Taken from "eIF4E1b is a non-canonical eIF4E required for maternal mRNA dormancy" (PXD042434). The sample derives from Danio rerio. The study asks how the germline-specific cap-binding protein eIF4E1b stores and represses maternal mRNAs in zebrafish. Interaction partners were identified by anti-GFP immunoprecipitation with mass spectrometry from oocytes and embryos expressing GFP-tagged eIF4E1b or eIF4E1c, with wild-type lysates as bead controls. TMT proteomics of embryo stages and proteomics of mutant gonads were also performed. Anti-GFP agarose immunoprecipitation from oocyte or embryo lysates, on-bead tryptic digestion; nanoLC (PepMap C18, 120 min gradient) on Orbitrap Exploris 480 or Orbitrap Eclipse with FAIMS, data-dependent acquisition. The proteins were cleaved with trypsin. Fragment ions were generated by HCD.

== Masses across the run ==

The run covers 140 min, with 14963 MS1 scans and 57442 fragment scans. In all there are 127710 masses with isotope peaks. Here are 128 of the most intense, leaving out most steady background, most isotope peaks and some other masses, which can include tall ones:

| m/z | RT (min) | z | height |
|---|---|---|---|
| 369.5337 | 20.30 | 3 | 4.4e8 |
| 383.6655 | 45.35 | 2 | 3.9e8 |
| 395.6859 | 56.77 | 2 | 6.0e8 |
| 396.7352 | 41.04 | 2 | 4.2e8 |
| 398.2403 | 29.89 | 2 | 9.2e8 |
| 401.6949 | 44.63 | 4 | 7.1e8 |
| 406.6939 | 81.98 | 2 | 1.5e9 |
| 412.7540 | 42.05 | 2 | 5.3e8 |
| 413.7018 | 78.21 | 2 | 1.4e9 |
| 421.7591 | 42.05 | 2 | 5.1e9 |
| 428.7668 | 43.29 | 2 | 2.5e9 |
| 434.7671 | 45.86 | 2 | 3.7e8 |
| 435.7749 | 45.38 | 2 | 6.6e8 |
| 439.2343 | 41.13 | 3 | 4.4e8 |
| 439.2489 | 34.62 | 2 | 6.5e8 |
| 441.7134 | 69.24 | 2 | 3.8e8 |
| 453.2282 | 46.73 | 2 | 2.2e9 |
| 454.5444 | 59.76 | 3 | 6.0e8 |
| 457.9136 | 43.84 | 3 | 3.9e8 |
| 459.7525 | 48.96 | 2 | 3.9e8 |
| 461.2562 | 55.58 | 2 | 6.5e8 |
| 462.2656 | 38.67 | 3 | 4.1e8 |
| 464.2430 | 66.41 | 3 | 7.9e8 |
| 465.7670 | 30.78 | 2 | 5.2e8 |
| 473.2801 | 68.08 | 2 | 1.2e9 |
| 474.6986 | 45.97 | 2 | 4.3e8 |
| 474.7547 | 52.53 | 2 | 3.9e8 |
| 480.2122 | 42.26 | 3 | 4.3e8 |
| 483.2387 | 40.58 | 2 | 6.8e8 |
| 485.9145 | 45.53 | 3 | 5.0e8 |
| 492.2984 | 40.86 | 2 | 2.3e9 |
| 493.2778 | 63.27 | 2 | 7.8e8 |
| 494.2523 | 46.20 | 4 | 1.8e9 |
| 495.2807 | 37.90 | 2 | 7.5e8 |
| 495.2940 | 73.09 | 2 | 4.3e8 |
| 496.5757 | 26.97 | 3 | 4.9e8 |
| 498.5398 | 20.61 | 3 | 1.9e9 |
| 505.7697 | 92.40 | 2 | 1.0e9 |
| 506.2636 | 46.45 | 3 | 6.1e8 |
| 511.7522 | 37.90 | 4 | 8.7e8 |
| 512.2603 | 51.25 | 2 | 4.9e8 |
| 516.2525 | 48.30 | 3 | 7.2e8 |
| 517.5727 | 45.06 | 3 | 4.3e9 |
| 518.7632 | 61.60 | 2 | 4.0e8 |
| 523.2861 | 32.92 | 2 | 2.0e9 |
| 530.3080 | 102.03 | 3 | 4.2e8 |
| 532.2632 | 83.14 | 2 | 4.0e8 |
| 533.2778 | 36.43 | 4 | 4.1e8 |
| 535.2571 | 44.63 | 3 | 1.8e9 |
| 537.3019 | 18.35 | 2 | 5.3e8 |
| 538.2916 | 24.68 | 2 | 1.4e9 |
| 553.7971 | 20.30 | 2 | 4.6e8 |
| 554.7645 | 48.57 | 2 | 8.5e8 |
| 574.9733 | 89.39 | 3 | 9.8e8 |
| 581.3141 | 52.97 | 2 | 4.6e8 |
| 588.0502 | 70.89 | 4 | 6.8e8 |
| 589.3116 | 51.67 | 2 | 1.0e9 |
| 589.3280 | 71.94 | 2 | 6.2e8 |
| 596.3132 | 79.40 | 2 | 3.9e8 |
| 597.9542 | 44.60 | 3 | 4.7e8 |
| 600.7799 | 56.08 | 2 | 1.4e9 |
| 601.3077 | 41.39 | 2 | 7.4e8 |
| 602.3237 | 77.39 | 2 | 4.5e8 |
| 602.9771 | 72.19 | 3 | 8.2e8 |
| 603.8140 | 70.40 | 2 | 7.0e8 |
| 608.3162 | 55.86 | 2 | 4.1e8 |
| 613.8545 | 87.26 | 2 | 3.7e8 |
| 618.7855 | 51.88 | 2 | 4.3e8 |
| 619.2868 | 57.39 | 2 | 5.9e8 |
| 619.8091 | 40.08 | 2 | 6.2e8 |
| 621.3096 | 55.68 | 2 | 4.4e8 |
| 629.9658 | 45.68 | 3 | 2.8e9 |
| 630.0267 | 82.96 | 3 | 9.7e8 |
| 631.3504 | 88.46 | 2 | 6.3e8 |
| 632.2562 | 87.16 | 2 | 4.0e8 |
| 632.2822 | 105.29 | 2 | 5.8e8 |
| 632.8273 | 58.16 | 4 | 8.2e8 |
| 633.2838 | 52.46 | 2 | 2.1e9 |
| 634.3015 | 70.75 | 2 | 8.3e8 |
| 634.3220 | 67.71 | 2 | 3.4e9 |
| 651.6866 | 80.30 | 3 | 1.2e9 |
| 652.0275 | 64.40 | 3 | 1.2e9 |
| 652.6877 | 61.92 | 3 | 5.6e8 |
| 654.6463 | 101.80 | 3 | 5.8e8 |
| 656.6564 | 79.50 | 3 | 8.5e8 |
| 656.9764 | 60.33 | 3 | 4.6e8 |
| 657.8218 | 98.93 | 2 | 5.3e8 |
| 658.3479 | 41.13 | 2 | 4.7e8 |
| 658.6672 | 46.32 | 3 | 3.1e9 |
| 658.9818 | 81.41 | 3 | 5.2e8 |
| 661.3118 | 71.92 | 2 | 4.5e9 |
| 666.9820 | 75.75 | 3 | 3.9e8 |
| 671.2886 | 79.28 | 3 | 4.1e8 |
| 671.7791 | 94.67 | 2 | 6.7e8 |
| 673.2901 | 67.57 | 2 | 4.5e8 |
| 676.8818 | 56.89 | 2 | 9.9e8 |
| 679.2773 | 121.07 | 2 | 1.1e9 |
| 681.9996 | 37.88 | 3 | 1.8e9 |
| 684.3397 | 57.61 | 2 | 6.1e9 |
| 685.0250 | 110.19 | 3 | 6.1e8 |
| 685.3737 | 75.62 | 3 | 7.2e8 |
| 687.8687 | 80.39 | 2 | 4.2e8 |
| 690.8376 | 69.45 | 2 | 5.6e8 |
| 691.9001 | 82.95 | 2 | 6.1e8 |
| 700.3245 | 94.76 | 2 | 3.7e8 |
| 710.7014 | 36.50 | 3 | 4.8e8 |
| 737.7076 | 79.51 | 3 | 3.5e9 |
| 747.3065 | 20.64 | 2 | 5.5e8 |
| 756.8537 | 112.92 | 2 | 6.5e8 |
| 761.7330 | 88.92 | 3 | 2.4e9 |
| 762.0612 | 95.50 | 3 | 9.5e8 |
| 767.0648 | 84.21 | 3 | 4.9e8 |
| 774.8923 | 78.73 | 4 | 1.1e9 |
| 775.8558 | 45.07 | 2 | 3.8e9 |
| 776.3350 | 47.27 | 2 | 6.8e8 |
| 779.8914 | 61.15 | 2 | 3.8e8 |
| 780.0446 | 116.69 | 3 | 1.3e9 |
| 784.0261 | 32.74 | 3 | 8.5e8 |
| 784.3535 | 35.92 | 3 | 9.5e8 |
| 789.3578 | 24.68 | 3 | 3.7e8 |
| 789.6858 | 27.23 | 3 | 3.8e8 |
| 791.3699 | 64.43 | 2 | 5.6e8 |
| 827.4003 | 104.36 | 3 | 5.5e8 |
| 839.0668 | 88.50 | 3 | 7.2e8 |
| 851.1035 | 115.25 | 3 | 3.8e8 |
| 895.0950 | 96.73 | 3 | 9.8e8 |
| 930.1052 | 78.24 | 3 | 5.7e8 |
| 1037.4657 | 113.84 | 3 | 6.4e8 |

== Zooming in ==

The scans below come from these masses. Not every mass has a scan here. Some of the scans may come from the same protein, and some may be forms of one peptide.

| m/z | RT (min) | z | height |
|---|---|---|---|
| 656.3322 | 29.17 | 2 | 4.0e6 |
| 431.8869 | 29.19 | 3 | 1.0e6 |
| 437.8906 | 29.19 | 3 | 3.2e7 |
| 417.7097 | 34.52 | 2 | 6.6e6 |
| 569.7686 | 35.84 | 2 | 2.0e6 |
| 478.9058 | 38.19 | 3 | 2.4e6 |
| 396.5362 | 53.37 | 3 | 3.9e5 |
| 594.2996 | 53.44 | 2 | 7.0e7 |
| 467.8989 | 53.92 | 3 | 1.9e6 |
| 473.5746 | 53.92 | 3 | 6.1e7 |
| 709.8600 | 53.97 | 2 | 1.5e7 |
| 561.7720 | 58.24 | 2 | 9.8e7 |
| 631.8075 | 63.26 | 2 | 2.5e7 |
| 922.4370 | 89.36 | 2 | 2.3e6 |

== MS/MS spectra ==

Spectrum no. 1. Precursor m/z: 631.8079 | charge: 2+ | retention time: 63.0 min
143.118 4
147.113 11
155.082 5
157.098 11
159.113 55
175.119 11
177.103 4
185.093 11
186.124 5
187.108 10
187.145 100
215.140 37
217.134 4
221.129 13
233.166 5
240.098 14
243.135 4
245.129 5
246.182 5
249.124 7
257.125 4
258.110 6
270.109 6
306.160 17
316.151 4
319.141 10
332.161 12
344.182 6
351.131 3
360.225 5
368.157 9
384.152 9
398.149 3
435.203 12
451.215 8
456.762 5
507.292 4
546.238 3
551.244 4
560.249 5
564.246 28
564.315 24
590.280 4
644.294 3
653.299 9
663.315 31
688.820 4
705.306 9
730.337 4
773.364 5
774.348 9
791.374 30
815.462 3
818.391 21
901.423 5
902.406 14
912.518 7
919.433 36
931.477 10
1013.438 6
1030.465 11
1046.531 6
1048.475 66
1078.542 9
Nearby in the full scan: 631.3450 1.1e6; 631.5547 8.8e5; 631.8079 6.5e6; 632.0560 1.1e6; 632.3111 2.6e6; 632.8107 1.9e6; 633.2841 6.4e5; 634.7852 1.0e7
Explained peaks:
175.12,y1
306.16,y2
435.20,y3
564.25,y4
663.32,y5
332.16,y5²⁺
791.37,y6
919.43,y7
1048.48,y8
215.14,b2
344.18,b3
546.24,y4-H2O
773.36,y6-H2O
774.35,y6-NH3
901.42,y7-H2O
902.41,y7-NH3
451.22,y7-H2O²⁺
1030.47,y8-H2O
187.15,a2
240.10,internal EQ-H2O
243.14,internal LE
257.13,internal QQ
258.11,internal EQ
Potential peptides:
1. TLEQQVEEMR	0.99
Further peaks fit a co-eluting peptide: SPFILDENEAK (2+, m/z 631.82): y1 147.11, b2 185.09, y5 590.28, y6 705.31, y7 818.39, y8 931.48, y9 1078.54

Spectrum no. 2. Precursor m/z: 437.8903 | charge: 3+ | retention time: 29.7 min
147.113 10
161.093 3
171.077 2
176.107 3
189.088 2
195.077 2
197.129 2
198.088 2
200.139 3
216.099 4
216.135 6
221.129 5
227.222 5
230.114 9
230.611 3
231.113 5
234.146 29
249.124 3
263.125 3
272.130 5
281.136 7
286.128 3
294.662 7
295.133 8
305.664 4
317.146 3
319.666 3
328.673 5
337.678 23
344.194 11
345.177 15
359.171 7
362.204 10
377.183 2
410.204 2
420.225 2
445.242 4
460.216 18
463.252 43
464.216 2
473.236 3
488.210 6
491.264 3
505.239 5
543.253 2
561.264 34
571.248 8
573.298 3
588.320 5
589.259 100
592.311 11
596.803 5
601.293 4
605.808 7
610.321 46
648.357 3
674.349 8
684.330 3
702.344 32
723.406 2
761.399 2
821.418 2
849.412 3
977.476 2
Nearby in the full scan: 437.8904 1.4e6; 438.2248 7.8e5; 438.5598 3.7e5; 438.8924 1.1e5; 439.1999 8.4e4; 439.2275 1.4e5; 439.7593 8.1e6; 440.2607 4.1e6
Explained peaks:
147.11,y1
234.15,y2
362.20,y3
463.25,y4
610.32,y5
305.66,y5²⁺
723.41,y6
605.81,y10²⁺
189.09,b2
460.22,b4
230.61,b4²⁺
589.26,b5
295.13,b5²⁺
702.34,b6
849.41,b7
216.14,y2-H2O
344.19,y3-H2O
345.18,y3-NH3
445.24,y4-H2O
592.31,y5-H2O
596.80,y10-H2O²⁺
171.08,b2-H2O
571.25,b5-H2O
286.13,b5-H2O²⁺
684.33,b6-H2O
161.09,a2
561.26,a5
674.35,a6
821.42,a7
198.09,internal QS-H2O
216.10,internal QS
221.13,internal FT-CO
230.11,internal TQ
231.11,internal FT-H2O
249.12,internal FT
317.15,internal TQS
359.17,internal SRD
377.18,internal FTQ
464.22,internal FTQS
488.21,internal SRDE
Potential peptides:
1. TSRDEIFTQSK	0.99

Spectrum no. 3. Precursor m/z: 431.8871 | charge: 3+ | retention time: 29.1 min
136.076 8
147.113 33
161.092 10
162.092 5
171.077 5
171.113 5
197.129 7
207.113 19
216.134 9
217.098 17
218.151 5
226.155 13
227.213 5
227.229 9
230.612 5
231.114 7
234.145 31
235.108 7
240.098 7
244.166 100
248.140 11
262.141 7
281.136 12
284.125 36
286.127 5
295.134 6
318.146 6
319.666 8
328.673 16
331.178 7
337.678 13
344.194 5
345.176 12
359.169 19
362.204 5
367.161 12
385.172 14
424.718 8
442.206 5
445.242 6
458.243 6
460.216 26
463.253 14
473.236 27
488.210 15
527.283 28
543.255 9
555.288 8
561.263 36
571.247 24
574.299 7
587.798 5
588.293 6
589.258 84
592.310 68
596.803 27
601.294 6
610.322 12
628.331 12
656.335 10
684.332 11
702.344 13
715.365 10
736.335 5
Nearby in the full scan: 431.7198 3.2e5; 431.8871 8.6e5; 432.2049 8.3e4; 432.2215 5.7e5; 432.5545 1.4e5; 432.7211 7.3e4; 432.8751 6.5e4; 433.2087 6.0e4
Compared with scan 2, this peptide measures about 18.01 Da lighter. Shared peaks include scan 2's b4, b4²⁺, b5, b5²⁺, b6, y1, y2 and y3. Moved by the same mass, divided by the ion's charge: scan 2's y4 to 445.24, y5 to 592.31, y10²⁺ to 596.80.
Explained peaks:
147.11,y1
234.15,y2
362.20,y3
445.24,y4
592.31,y5
596.80,y10²⁺
460.22,b4
230.61,b4²⁺
589.26,b5
295.13,b5²⁺
702.34,b6
216.13,y2-H2O
344.19,y3-H2O
345.18,y3-NH3
574.30,y5-H2O
587.80,y10-H2O²⁺
588.29,y10-NH3²⁺
171.08,b2-H2O
442.21,b4-H2O
571.25,b5-H2O
286.13,b5-H2O²⁺
684.33,b6-H2O
161.09,a2
561.26,a5
231.11,internal FT[Dehydrated]
359.17,internal SRD
488.21,internal SRDE
Potential peptides:
1. TSRDEIFT[Dehydrated]QSK	0.70
2. something else	0.30

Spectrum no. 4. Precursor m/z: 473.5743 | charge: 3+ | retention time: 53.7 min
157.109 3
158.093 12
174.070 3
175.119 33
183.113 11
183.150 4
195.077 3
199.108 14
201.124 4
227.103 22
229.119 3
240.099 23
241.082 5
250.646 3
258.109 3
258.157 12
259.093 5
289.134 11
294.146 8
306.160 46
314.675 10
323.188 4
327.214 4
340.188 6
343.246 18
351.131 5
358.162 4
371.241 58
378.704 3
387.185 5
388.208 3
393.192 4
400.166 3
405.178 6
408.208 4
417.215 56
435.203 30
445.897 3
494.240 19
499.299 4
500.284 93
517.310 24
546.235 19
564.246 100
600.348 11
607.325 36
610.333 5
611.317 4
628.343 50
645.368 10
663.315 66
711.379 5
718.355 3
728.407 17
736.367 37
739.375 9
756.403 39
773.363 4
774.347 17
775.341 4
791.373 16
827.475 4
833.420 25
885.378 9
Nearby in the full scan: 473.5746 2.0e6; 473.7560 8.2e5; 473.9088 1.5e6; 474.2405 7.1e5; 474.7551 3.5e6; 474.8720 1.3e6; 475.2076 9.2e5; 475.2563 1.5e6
Compared with scan 1, this peptide measures about 156.10 Da heavier. The peaks in common include scan 1's y1, y2, y3, y4, y5 and y6. Moved by the same mass: that scan's b2 to 371.24 (b3 here), b3 to 500.28 (b4 here).
Explained peaks:
175.12,y1
306.16,y2
435.20,y3
564.25,y4
663.32,y5
791.37,y6
258.16,b2
371.24,b3
500.28,b4
250.65,b4²⁺
628.34,b5
314.68,b5²⁺
756.40,b6
378.70,b6²⁺
157.11,y1-H2O
158.09,y1-NH3
289.13,y2-NH3
546.24,y4-H2O
773.36,y6-H2O
774.35,y6-NH3
387.19,y6-H2O²⁺
610.33,b5-H2O
611.32,b5-NH3
739.38,b6-NH3
343.25,a3
600.35,a5
728.41,a6
201.12,internal VE-CO
229.12,internal VE
240.10,internal EQ-H2O
241.08,internal EE-H2O
258.11,internal EQ
259.09,internal EE
358.16,internal VEE
Potential peptides:
1. RTLEQQVEEMR	0.99
Further peaks fit a co-eluting peptide: IPEITMSR (2+, m/z 473.76): b3 340.19, y3 393.19, y4 494.24, y5 607.33, y6 736.37, y7 833.42

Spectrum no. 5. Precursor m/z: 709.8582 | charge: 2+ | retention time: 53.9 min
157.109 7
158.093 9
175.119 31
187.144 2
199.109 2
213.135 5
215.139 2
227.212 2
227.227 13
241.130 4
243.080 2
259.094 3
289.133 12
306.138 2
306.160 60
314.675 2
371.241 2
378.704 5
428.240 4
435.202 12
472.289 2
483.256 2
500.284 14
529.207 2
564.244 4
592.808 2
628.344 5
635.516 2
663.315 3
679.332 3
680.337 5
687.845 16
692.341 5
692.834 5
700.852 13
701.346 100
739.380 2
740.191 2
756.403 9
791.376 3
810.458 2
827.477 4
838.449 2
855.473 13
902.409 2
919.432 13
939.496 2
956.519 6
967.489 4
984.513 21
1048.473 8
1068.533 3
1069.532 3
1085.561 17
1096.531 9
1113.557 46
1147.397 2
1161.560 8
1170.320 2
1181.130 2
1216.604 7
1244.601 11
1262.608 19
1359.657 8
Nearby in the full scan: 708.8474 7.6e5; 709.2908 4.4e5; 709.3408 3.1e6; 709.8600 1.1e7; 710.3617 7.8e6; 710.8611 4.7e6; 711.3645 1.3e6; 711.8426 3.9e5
The same neutral mass as scan 4, in a different charge state and at about the same time. Recurring here: that scan's b6, b6²⁺, y1, y2, y3, y4, y5 and y6.
Explained peaks:
175.12,y1
306.16,y2
435.20,y3
564.24,y4
663.32,y5
791.38,y6
919.43,y7
1048.47,y8
1161.56,y9
1262.61,y10
371.24,b3
500.28,b4
628.34,b5
314.68,b5²⁺
756.40,b6
378.70,b6²⁺
855.47,b7
428.24,b7²⁺
984.51,b8
1113.56,b9
1244.60,b10
157.11,y1-H2O
158.09,y1-NH3
289.13,y2-NH3
902.41,y7-NH3
241.13,b2-NH3
483.26,b4-NH3
739.38,b6-NH3
838.45,b7-NH3
967.49,b8-NH3
1096.53,b9-NH3
472.29,a4
827.48,a7
956.52,a8
1085.56,a9
1216.60,a10
700.85,precursor-H2O²⁺
701.35,precursor-NH3²⁺
187.14,internal TL-CO
215.14,internal TL
259.09,internal EE
Potential peptides:
1. RTLEQQVEEMR	0.99

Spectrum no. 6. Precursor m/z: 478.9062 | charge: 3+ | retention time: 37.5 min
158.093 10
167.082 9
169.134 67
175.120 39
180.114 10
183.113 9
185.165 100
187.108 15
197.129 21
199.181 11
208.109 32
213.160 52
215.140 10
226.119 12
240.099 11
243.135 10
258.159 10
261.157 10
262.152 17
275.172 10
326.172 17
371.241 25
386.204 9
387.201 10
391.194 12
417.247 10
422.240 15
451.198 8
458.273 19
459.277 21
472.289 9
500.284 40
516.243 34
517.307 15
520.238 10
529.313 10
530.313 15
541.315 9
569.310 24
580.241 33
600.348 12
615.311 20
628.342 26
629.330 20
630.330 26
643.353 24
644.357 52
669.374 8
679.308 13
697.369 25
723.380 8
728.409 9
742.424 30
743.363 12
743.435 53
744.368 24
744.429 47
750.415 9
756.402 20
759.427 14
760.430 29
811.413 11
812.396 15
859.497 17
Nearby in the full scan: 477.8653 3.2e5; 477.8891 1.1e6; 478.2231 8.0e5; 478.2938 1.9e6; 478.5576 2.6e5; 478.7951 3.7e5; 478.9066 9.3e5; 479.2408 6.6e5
Relative to scan 5, this peptide measures about 15.99 Da heavier. Shared peaks include that scan's b3, b4, b5, b6 and y1. Shifted by that mass: that scan's y3 to 451.20, y4 to 580.24, y5 to 679.31.
Explained peaks:
175.12,y1
451.20,y3
580.24,y4
679.31,y5
258.16,b2
371.24,b3
500.28,b4
628.34,b5
756.40,b6
158.09,y1-NH3
387.20,y3-CH4SO
516.24,y4-CH4SO
615.31,y5-CH4SO
472.29,a4
600.35,a5
728.41,a6
Potential peptides:
1. RTLEQQVEEM[Oxidation]R	0.99
Further peaks fit a co-eluting peptide: VLVNAPVSR (2+, m/z 477.79): b2 213.16, y2 262.15, y4 458.27, y5 529.31, y6 643.35, y7 742.42

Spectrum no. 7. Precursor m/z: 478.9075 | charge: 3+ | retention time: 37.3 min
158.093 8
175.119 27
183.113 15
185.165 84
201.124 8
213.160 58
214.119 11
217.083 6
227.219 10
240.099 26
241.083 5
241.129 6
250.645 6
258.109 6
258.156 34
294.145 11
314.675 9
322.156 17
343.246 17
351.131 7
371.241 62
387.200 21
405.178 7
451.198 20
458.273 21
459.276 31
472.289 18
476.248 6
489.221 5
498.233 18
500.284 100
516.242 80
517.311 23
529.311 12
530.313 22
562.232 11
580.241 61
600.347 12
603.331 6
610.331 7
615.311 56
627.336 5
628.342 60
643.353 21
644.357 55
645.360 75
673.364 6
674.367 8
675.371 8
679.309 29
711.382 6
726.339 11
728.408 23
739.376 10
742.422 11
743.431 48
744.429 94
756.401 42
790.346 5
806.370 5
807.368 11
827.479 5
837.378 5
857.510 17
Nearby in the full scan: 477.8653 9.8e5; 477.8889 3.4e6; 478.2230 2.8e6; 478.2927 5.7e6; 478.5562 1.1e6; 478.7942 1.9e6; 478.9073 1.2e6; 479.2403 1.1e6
Same precursor as scan 6 and at about the same time. Recurring here: that scan's b3, b4, b5, b6, y1, y3, y4 and y5.
Explained peaks:
175.12,y1
322.16,y2
451.20,y3
580.24,y4
679.31,y5
807.37,y6
258.16,b2
371.24,b3
500.28,b4
250.65,b4²⁺
628.34,b5
314.68,b5²⁺
756.40,b6
158.09,y1-NH3
387.20,y3-CH4SO
516.24,y4-CH4SO
562.23,y4-H2O
615.31,y5-CH4SO
790.35,y6-NH3
241.13,b2-NH3
610.33,b5-H2O
739.38,b6-NH3
343.25,a3
472.29,a4
600.35,a5
728.41,a6
Potential peptides:
1. RTLEQQVEEM[Oxidation]R	0.99
Further peaks fit a co-eluting peptide: VLVNAPVSR (2+, m/z 477.79): b2 213.16, y4 458.27, y5 529.31, y6 643.35, y7 742.42

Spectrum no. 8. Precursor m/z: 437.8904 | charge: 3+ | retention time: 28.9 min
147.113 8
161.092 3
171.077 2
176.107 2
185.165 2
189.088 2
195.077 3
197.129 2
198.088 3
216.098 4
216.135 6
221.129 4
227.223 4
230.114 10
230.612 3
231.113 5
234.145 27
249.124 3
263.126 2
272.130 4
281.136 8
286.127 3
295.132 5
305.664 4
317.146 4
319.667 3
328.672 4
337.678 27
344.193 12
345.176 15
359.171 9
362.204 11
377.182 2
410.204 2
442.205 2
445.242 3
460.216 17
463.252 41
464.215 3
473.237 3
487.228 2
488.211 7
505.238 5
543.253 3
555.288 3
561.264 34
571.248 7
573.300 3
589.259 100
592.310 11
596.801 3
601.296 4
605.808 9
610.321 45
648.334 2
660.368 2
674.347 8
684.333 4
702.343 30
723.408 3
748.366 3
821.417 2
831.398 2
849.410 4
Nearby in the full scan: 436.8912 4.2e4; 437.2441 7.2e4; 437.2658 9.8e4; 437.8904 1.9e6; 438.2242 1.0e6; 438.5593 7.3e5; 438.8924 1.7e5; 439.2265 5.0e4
The same precursor as scan 2. The peaks in common include that scan's y1, y2, y3, y4, y5, y5²⁺, y6 and y10²⁺.
Explained peaks:
147.11,y1
234.15,y2
362.20,y3
463.25,y4
610.32,y5
305.66,y5²⁺
723.41,y6
605.81,y10²⁺
189.09,b2
460.22,b4
230.61,b4²⁺
589.26,b5
295.13,b5²⁺
702.34,b6
849.41,b7
216.14,y2-H2O
344.19,y3-H2O
345.18,y3-NH3
445.24,y4-H2O
592.31,y5-H2O
596.80,y10-H2O²⁺
171.08,b2-H2O
442.21,b4-H2O
571.25,b5-H2O
286.13,b5-H2O²⁺
684.33,b6-H2O
831.40,b7-H2O
161.09,a2
561.26,a5
674.35,a6
821.42,a7
198.09,internal QS-H2O
216.10,internal QS
221.13,internal FT-CO
230.11,internal TQ
231.11,internal FT-H2O
249.12,internal FT
317.15,internal TQS
359.17,internal SRD
377.18,internal FTQ
464.22,internal FTQS
488.21,internal SRDE
Potential peptides:
1. TSRDEIFTQSK	0.99

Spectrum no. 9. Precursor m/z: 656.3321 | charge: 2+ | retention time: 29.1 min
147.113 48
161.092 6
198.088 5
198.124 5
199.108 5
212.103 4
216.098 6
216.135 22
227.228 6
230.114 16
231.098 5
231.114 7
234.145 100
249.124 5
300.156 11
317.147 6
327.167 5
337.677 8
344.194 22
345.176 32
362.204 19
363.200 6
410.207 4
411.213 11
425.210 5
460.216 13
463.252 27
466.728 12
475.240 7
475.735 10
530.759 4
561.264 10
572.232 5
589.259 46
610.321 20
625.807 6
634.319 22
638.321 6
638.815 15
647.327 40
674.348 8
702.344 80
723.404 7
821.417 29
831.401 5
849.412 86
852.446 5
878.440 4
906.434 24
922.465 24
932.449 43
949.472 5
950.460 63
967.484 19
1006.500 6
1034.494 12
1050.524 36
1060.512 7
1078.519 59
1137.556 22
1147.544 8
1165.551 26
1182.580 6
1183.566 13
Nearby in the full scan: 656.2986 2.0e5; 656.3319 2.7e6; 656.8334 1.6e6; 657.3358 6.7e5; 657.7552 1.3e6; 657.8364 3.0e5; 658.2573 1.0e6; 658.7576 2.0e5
Same neutral mass as scan 8, in a different charge state and at about the same time. The peaks in common include scan 8's b6, b7, y1, y2, y3, y4, y5 and y6.
Explained peaks:
147.11,y1
234.15,y2
362.20,y3
463.25,y4
610.32,y5
723.40,y6
852.45,y7
967.48,y8
460.22,b4
589.26,b5
702.34,b6
849.41,b7
425.21,b7²⁺
950.46,b8
475.74,b8²⁺
1078.52,b9
1165.55,b10
216.14,y2-H2O
344.19,y3-H2O
345.18,y3-NH3
949.47,y8-H2O
475.24,y8-H2O²⁺
572.23,b5-NH3
831.40,b7-H2O
932.45,b8-H2O
466.73,b8-H2O²⁺
1060.51,b9-H2O
530.76,b9-H2O²⁺
1147.54,b10-H2O
161.09,a2
561.26,a5
674.35,a6
821.42,a7
922.47,a8
1050.52,a9
1137.56,a10
647.33,precursor-H2O²⁺
198.09,internal QS-H2O
212.10,internal TQ-H2O
216.10,internal QS
230.11,internal TQ
231.11,internal FT-H2O
249.12,internal FT
317.15,internal TQS
Potential peptides:
1. TSRDEIFTQSK	0.99

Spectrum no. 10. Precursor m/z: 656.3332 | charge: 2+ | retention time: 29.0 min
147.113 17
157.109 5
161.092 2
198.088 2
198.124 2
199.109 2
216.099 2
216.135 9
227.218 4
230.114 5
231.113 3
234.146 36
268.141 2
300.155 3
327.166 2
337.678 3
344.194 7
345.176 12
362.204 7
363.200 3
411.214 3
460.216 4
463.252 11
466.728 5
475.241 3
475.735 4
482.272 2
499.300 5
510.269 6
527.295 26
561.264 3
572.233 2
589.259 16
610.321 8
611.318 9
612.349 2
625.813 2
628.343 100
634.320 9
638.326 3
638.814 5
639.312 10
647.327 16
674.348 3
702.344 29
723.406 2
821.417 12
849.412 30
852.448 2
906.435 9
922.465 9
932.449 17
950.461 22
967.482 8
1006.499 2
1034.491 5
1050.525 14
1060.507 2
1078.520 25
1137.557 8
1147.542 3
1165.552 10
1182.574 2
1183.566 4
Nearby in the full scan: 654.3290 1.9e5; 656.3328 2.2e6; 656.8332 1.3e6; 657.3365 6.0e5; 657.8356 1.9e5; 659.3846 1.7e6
Same precursor as scan 9 and at about the same time. Shared peaks include scan 9's y1, y2, y3, y4, y5, y6, y7 and y8.
Explained peaks:
147.11,y1
234.15,y2
362.20,y3
463.25,y4
610.32,y5
723.41,y6
852.45,y7
967.48,y8
460.22,b4
589.26,b5
702.34,b6
849.41,b7
950.46,b8
475.74,b8²⁺
1078.52,b9
1165.55,b10
216.14,y2-H2O
344.19,y3-H2O
345.18,y3-NH3
475.24,y8-H2O²⁺
572.23,b5-NH3
932.45,b8-H2O
466.73,b8-H2O²⁺
1060.51,b9-H2O
1147.54,b10-H2O
161.09,a2
561.26,a5
674.35,a6
821.42,a7
922.47,a8
1050.53,a9
1137.56,a10
647.33,precursor-H2O²⁺
198.09,internal QS-H2O
216.10,internal QS
230.11,internal TQ
Potential peptides:
1. TSRDEIFTQSK	0.99

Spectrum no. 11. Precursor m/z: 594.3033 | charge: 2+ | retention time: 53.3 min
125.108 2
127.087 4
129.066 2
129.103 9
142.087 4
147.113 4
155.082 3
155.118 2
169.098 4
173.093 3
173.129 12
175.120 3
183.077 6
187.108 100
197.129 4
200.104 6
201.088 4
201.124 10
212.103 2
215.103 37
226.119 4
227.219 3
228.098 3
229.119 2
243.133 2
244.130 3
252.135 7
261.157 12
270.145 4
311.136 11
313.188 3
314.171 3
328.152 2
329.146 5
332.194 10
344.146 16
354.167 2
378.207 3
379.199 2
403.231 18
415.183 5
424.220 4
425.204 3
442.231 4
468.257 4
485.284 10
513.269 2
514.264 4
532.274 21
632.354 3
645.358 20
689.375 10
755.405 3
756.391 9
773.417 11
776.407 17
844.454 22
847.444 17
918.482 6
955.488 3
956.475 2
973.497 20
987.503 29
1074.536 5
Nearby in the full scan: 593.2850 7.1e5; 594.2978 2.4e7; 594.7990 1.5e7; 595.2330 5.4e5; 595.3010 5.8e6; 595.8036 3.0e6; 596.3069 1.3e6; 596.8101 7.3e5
Explained peaks:
147.11,y1
261.16,y2
332.19,y3
403.23,y4
532.27,y5
645.36,y6
773.42,y7
844.45,y8
973.50,y9
215.10,b2
344.15,b3
415.18,b4
129.10,y1-H2O
244.13,y2-NH3
514.26,y5-H2O
755.41,y7-H2O
756.39,y7-NH3
378.21,y7-H2O²⁺
955.49,y9-H2O
956.48,y9-NH3
187.11,a2
173.09,internal EA-CO
183.08,internal EA-H2O
200.10,internal AQ
201.09,internal EA
201.12,internal VE-CO
229.12,internal VE
243.13,internal IE
311.14,internal EAQ-H2O
313.19,internal AQI
314.17,internal IEA
329.15,internal EAQ
442.23,internal EAQI
Potential peptides:
1. DVEAQIEAANK	0.90

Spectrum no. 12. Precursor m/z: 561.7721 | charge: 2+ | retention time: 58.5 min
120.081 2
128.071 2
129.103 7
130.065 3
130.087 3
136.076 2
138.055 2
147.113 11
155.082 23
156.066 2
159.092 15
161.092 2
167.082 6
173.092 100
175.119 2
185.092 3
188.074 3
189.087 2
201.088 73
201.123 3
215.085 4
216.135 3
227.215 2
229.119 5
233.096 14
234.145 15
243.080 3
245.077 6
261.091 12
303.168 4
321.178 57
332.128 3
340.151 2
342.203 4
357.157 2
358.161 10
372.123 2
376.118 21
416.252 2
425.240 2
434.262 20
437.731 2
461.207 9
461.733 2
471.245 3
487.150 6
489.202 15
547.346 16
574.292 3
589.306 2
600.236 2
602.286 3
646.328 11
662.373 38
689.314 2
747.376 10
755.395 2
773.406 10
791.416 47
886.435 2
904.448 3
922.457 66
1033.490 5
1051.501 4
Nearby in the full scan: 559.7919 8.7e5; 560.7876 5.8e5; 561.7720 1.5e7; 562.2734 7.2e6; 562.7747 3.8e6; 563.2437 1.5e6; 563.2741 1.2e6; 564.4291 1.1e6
Explained peaks:
147.11,y1
234.15,y2
321.18,y3
434.26,y4
547.35,y5
662.37,y6
791.42,y7
922.46,y8
461.73,y8²⁺
1051.50,y9
201.09,b2
332.13,b3
129.10,y1-H2O
130.09,y1-NH3
216.14,y2-H2O
303.17,y3-H2O
416.25,y4-H2O
773.41,y7-H2O
904.45,y8-H2O
1033.49,y9-H2O
173.09,a2
201.12,internal IS
229.12,internal DL
233.10,internal EM-CO
243.08,internal EM-H2O
245.08,internal ED
261.09,internal EM
340.15,internal EDL-H2O
342.20,internal DLI
358.16,internal EDL
376.12,internal MED
471.25,internal EDLI
489.20,internal MEDL
Potential peptides:
1. AEMEDLISSK	0.99

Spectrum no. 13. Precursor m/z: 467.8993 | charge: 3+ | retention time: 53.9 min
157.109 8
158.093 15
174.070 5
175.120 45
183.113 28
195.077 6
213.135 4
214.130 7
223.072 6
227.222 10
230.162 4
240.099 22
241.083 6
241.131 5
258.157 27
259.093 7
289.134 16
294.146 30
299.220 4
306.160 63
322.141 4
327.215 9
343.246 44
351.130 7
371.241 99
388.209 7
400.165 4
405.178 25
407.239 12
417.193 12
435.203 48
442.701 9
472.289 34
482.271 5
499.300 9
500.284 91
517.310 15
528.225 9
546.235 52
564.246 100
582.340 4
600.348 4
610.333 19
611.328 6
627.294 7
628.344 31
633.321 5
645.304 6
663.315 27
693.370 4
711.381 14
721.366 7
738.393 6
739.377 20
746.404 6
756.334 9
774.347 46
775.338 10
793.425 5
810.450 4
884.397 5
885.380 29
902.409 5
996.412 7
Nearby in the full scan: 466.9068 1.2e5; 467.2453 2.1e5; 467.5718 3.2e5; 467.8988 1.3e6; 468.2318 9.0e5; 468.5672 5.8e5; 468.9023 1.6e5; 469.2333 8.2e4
Compared with scan 4, this peptide measures about 17.03 Da lighter. Shared peaks include that scan's b3, b4, b5, y1, y2, y3, y4 and y5. Moved by the same mass: scan 4's b6 to 739.38, y6 to 774.35.
Explained peaks:
175.12,y1
306.16,y2
435.20,y3
564.25,y4
663.32,y5
774.35,y6
902.41,y7
258.16,b2
371.24,b3
500.28,b4
628.34,b5
739.38,b6
157.11,y1-H2O
158.09,y1-NH3
289.13,y2-NH3
417.19,y3-H2O
546.24,y4-H2O
645.30,y5-H2O
756.33,y6-H2O
884.40,y7-H2O
885.38,y7-NH3
442.70,y7-H2O²⁺
241.13,b2-NH3
482.27,b4-H2O
610.33,b5-H2O
721.37,b6-H2O
230.16,a2
343.25,a3
472.29,a4
600.35,a5
711.38,a6
240.10,internal QQ[Ammonia-loss]
241.08,internal EE-H2O
259.09,internal EE
Potential peptides:
1. RTLEQQ[Ammonia-loss]VEEMR	0.75
2. something else	0.25

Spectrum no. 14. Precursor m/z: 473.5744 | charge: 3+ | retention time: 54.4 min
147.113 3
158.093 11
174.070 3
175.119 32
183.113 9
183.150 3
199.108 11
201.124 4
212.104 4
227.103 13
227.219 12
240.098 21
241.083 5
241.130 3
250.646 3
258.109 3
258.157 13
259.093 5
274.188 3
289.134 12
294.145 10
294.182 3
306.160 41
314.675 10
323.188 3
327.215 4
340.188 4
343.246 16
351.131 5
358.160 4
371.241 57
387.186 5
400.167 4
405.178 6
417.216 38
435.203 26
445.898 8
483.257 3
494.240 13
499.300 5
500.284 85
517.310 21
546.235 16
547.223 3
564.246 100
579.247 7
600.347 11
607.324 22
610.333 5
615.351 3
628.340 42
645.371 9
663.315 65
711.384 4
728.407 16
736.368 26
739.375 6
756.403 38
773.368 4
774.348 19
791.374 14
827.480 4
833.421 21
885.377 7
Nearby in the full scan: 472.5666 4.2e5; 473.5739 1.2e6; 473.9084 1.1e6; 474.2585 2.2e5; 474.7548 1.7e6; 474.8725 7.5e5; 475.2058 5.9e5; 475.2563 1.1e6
The same precursor as scan 4. Shared peaks include that scan's b5²⁺, b6, y1, y2, y3, y4, y5 and y6.
Explained peaks:
175.12,y1
306.16,y2
435.20,y3
564.25,y4
663.32,y5
791.37,y6
258.16,b2
371.24,b3
500.28,b4
250.65,b4²⁺
628.34,b5
314.68,b5²⁺
756.40,b6
158.09,y1-NH3
289.13,y2-NH3
546.24,y4-H2O
547.22,y4-NH3
773.37,y6-H2O
774.35,y6-NH3
387.19,y6-H2O²⁺
241.13,b2-NH3
483.26,b4-NH3
610.33,b5-H2O
739.38,b6-NH3
343.25,a3
600.35,a5
728.41,a6
240.10,internal EQ-H2O
241.08,internal EE-H2O
258.11,internal EQ
259.09,internal EE
358.16,internal VEE
Potential peptides:
1. RTLEQQVEEMR	0.99

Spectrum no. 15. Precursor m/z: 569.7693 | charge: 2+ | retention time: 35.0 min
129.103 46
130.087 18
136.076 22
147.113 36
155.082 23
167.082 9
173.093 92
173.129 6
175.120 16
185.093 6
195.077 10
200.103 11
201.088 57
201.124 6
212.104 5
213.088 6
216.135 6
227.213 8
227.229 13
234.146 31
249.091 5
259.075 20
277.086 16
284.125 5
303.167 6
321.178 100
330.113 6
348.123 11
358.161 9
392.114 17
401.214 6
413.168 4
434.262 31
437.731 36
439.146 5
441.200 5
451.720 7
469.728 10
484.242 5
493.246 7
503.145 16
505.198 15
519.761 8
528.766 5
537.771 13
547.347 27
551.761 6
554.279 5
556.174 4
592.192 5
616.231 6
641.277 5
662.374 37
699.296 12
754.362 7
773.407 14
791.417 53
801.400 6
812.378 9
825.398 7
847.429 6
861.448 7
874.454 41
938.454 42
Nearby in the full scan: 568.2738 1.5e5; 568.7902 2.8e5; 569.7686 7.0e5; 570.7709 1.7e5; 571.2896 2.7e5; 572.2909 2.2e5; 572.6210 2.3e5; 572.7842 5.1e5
Against scan 12, this peptide measures about 15.99 Da heavier. Recurring here: that scan's b2, y1, y2, y3, y4, y5, y6 and y7. Shifted by that mass, divided by the ion's charge: that scan's b3 to 348.12, y8 to 938.45, y8²⁺ to 469.73.
Explained peaks:
147.11,y1
234.15,y2
321.18,y3
434.26,y4
547.35,y5
662.37,y6
791.42,y7
938.45,y8
469.73,y8²⁺
201.09,b2
348.12,b3
592.19,b5
129.10,y1-H2O
130.09,y1-NH3
216.14,y2-H2O
303.17,y3-H2O
773.41,y7-H2O
874.45,y8-CH4SO
437.73,y8-CH4SO²⁺
284.13,b3-CH4SO
330.11,b3-H2O
413.17,b4-CH4SO
641.28,b6-CH4SO
754.36,b7-CH4SO
173.09,a2
537.77,precursor-CH4SO²⁺
173.13,internal IS-CO
201.12,internal IS
249.09,internal EM[Oxidation]-CO
259.08,internal EM[Oxidation]-H2O
277.09,internal EM[Oxidation]
358.16,internal EDL
392.11,internal M[Oxidation]ED
505.20,internal M[Oxidation]EDL
Potential peptides:
1. AEM[Oxidation]EDLISSK	0.99

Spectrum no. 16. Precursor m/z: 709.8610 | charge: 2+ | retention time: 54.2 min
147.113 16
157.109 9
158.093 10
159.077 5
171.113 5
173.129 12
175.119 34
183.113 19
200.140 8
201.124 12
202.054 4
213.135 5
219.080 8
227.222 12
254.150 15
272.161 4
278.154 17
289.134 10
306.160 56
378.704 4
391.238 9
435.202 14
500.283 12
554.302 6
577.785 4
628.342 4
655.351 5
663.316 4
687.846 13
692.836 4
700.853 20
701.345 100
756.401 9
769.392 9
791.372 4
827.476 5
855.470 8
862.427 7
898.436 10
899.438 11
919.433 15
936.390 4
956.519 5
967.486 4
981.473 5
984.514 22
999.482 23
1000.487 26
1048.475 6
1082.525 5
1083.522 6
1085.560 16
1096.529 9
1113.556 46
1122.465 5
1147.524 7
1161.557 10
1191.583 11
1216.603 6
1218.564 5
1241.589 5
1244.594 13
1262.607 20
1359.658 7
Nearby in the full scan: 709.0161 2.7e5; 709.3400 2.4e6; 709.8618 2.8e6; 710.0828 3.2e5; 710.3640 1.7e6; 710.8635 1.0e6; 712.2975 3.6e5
Same precursor as scan 5 and at about the same time. Shared peaks include that scan's y2, y3, y5, y6, y7, y8, y9 and y10.
Explained peaks:
175.12,y1
306.16,y2
435.20,y3
663.32,y5
791.37,y6
919.43,y7
1048.48,y8
1161.56,y9
1262.61,y10
500.28,b4
628.34,b5
756.40,b6
378.70,b6²⁺
855.47,b7
984.51,b8
1113.56,b9
1244.59,b10
157.11,y1-H2O
158.09,y1-NH3
289.13,y2-NH3
967.49,b8-NH3
1096.53,b9-NH3
827.48,a7
956.52,a8
1085.56,a9
1216.60,a10
700.85,precursor-H2O²⁺
701.35,precursor-NH3²⁺
Potential peptides:
1. RTLEQQVEEMR	0.99
Further peaks fit a co-eluting peptide: LSAM[Oxidation]TENTYLMK (2+, m/z 709.34): y1 147.11, b2 201.12, b3 272.16, y2 278.15, y3 391.24, y4 554.30, y5 655.35, y6 769.39, y7 898.44, y8 999.48

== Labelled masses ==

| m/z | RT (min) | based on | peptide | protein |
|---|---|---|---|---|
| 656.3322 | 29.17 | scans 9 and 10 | TSRDEIFTQSK | myh10 |
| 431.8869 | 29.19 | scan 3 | TSRDEIFT[Dehydrated]QSK (uncertain) | myh10, if the peptide is right |
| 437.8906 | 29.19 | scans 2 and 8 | TSRDEIFTQSK | myh10 |
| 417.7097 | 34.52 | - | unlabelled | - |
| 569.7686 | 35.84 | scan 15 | AEM[Oxidation]EDLISSK | myh10 |
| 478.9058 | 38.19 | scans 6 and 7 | RTLEQQVEEM[Oxidation]R | myh10 |
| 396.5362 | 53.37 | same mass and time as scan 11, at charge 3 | DVEAQIEAANK | myh10 |
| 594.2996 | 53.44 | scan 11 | DVEAQIEAANK | myh10 |
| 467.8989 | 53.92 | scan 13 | RTLEQQ[Ammonia-loss]VEEMR (uncertain) | myh10, if the peptide is right |
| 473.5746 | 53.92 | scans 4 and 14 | RTLEQQVEEMR | myh10 |
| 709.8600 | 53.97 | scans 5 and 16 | RTLEQQVEEMR | myh10 |
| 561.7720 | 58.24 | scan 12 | AEMEDLISSK | myh10 |
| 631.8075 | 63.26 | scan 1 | TLEQQVEEMR | myh10 |
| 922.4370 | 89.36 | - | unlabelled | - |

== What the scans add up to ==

- Scans 1, 2, 4, 5, 6, 7, 8, 9, 10, 11, 12, 14, 15 and 16: 5 peptides of Myosin-10 isoform X1 (myh10, A0A8M3BA62). These scans cover residues 1552-1561, 1576-1586, 1669-1679 and 1707-1717 of its 2014 residues. Scans 3 and 13 may belong here too.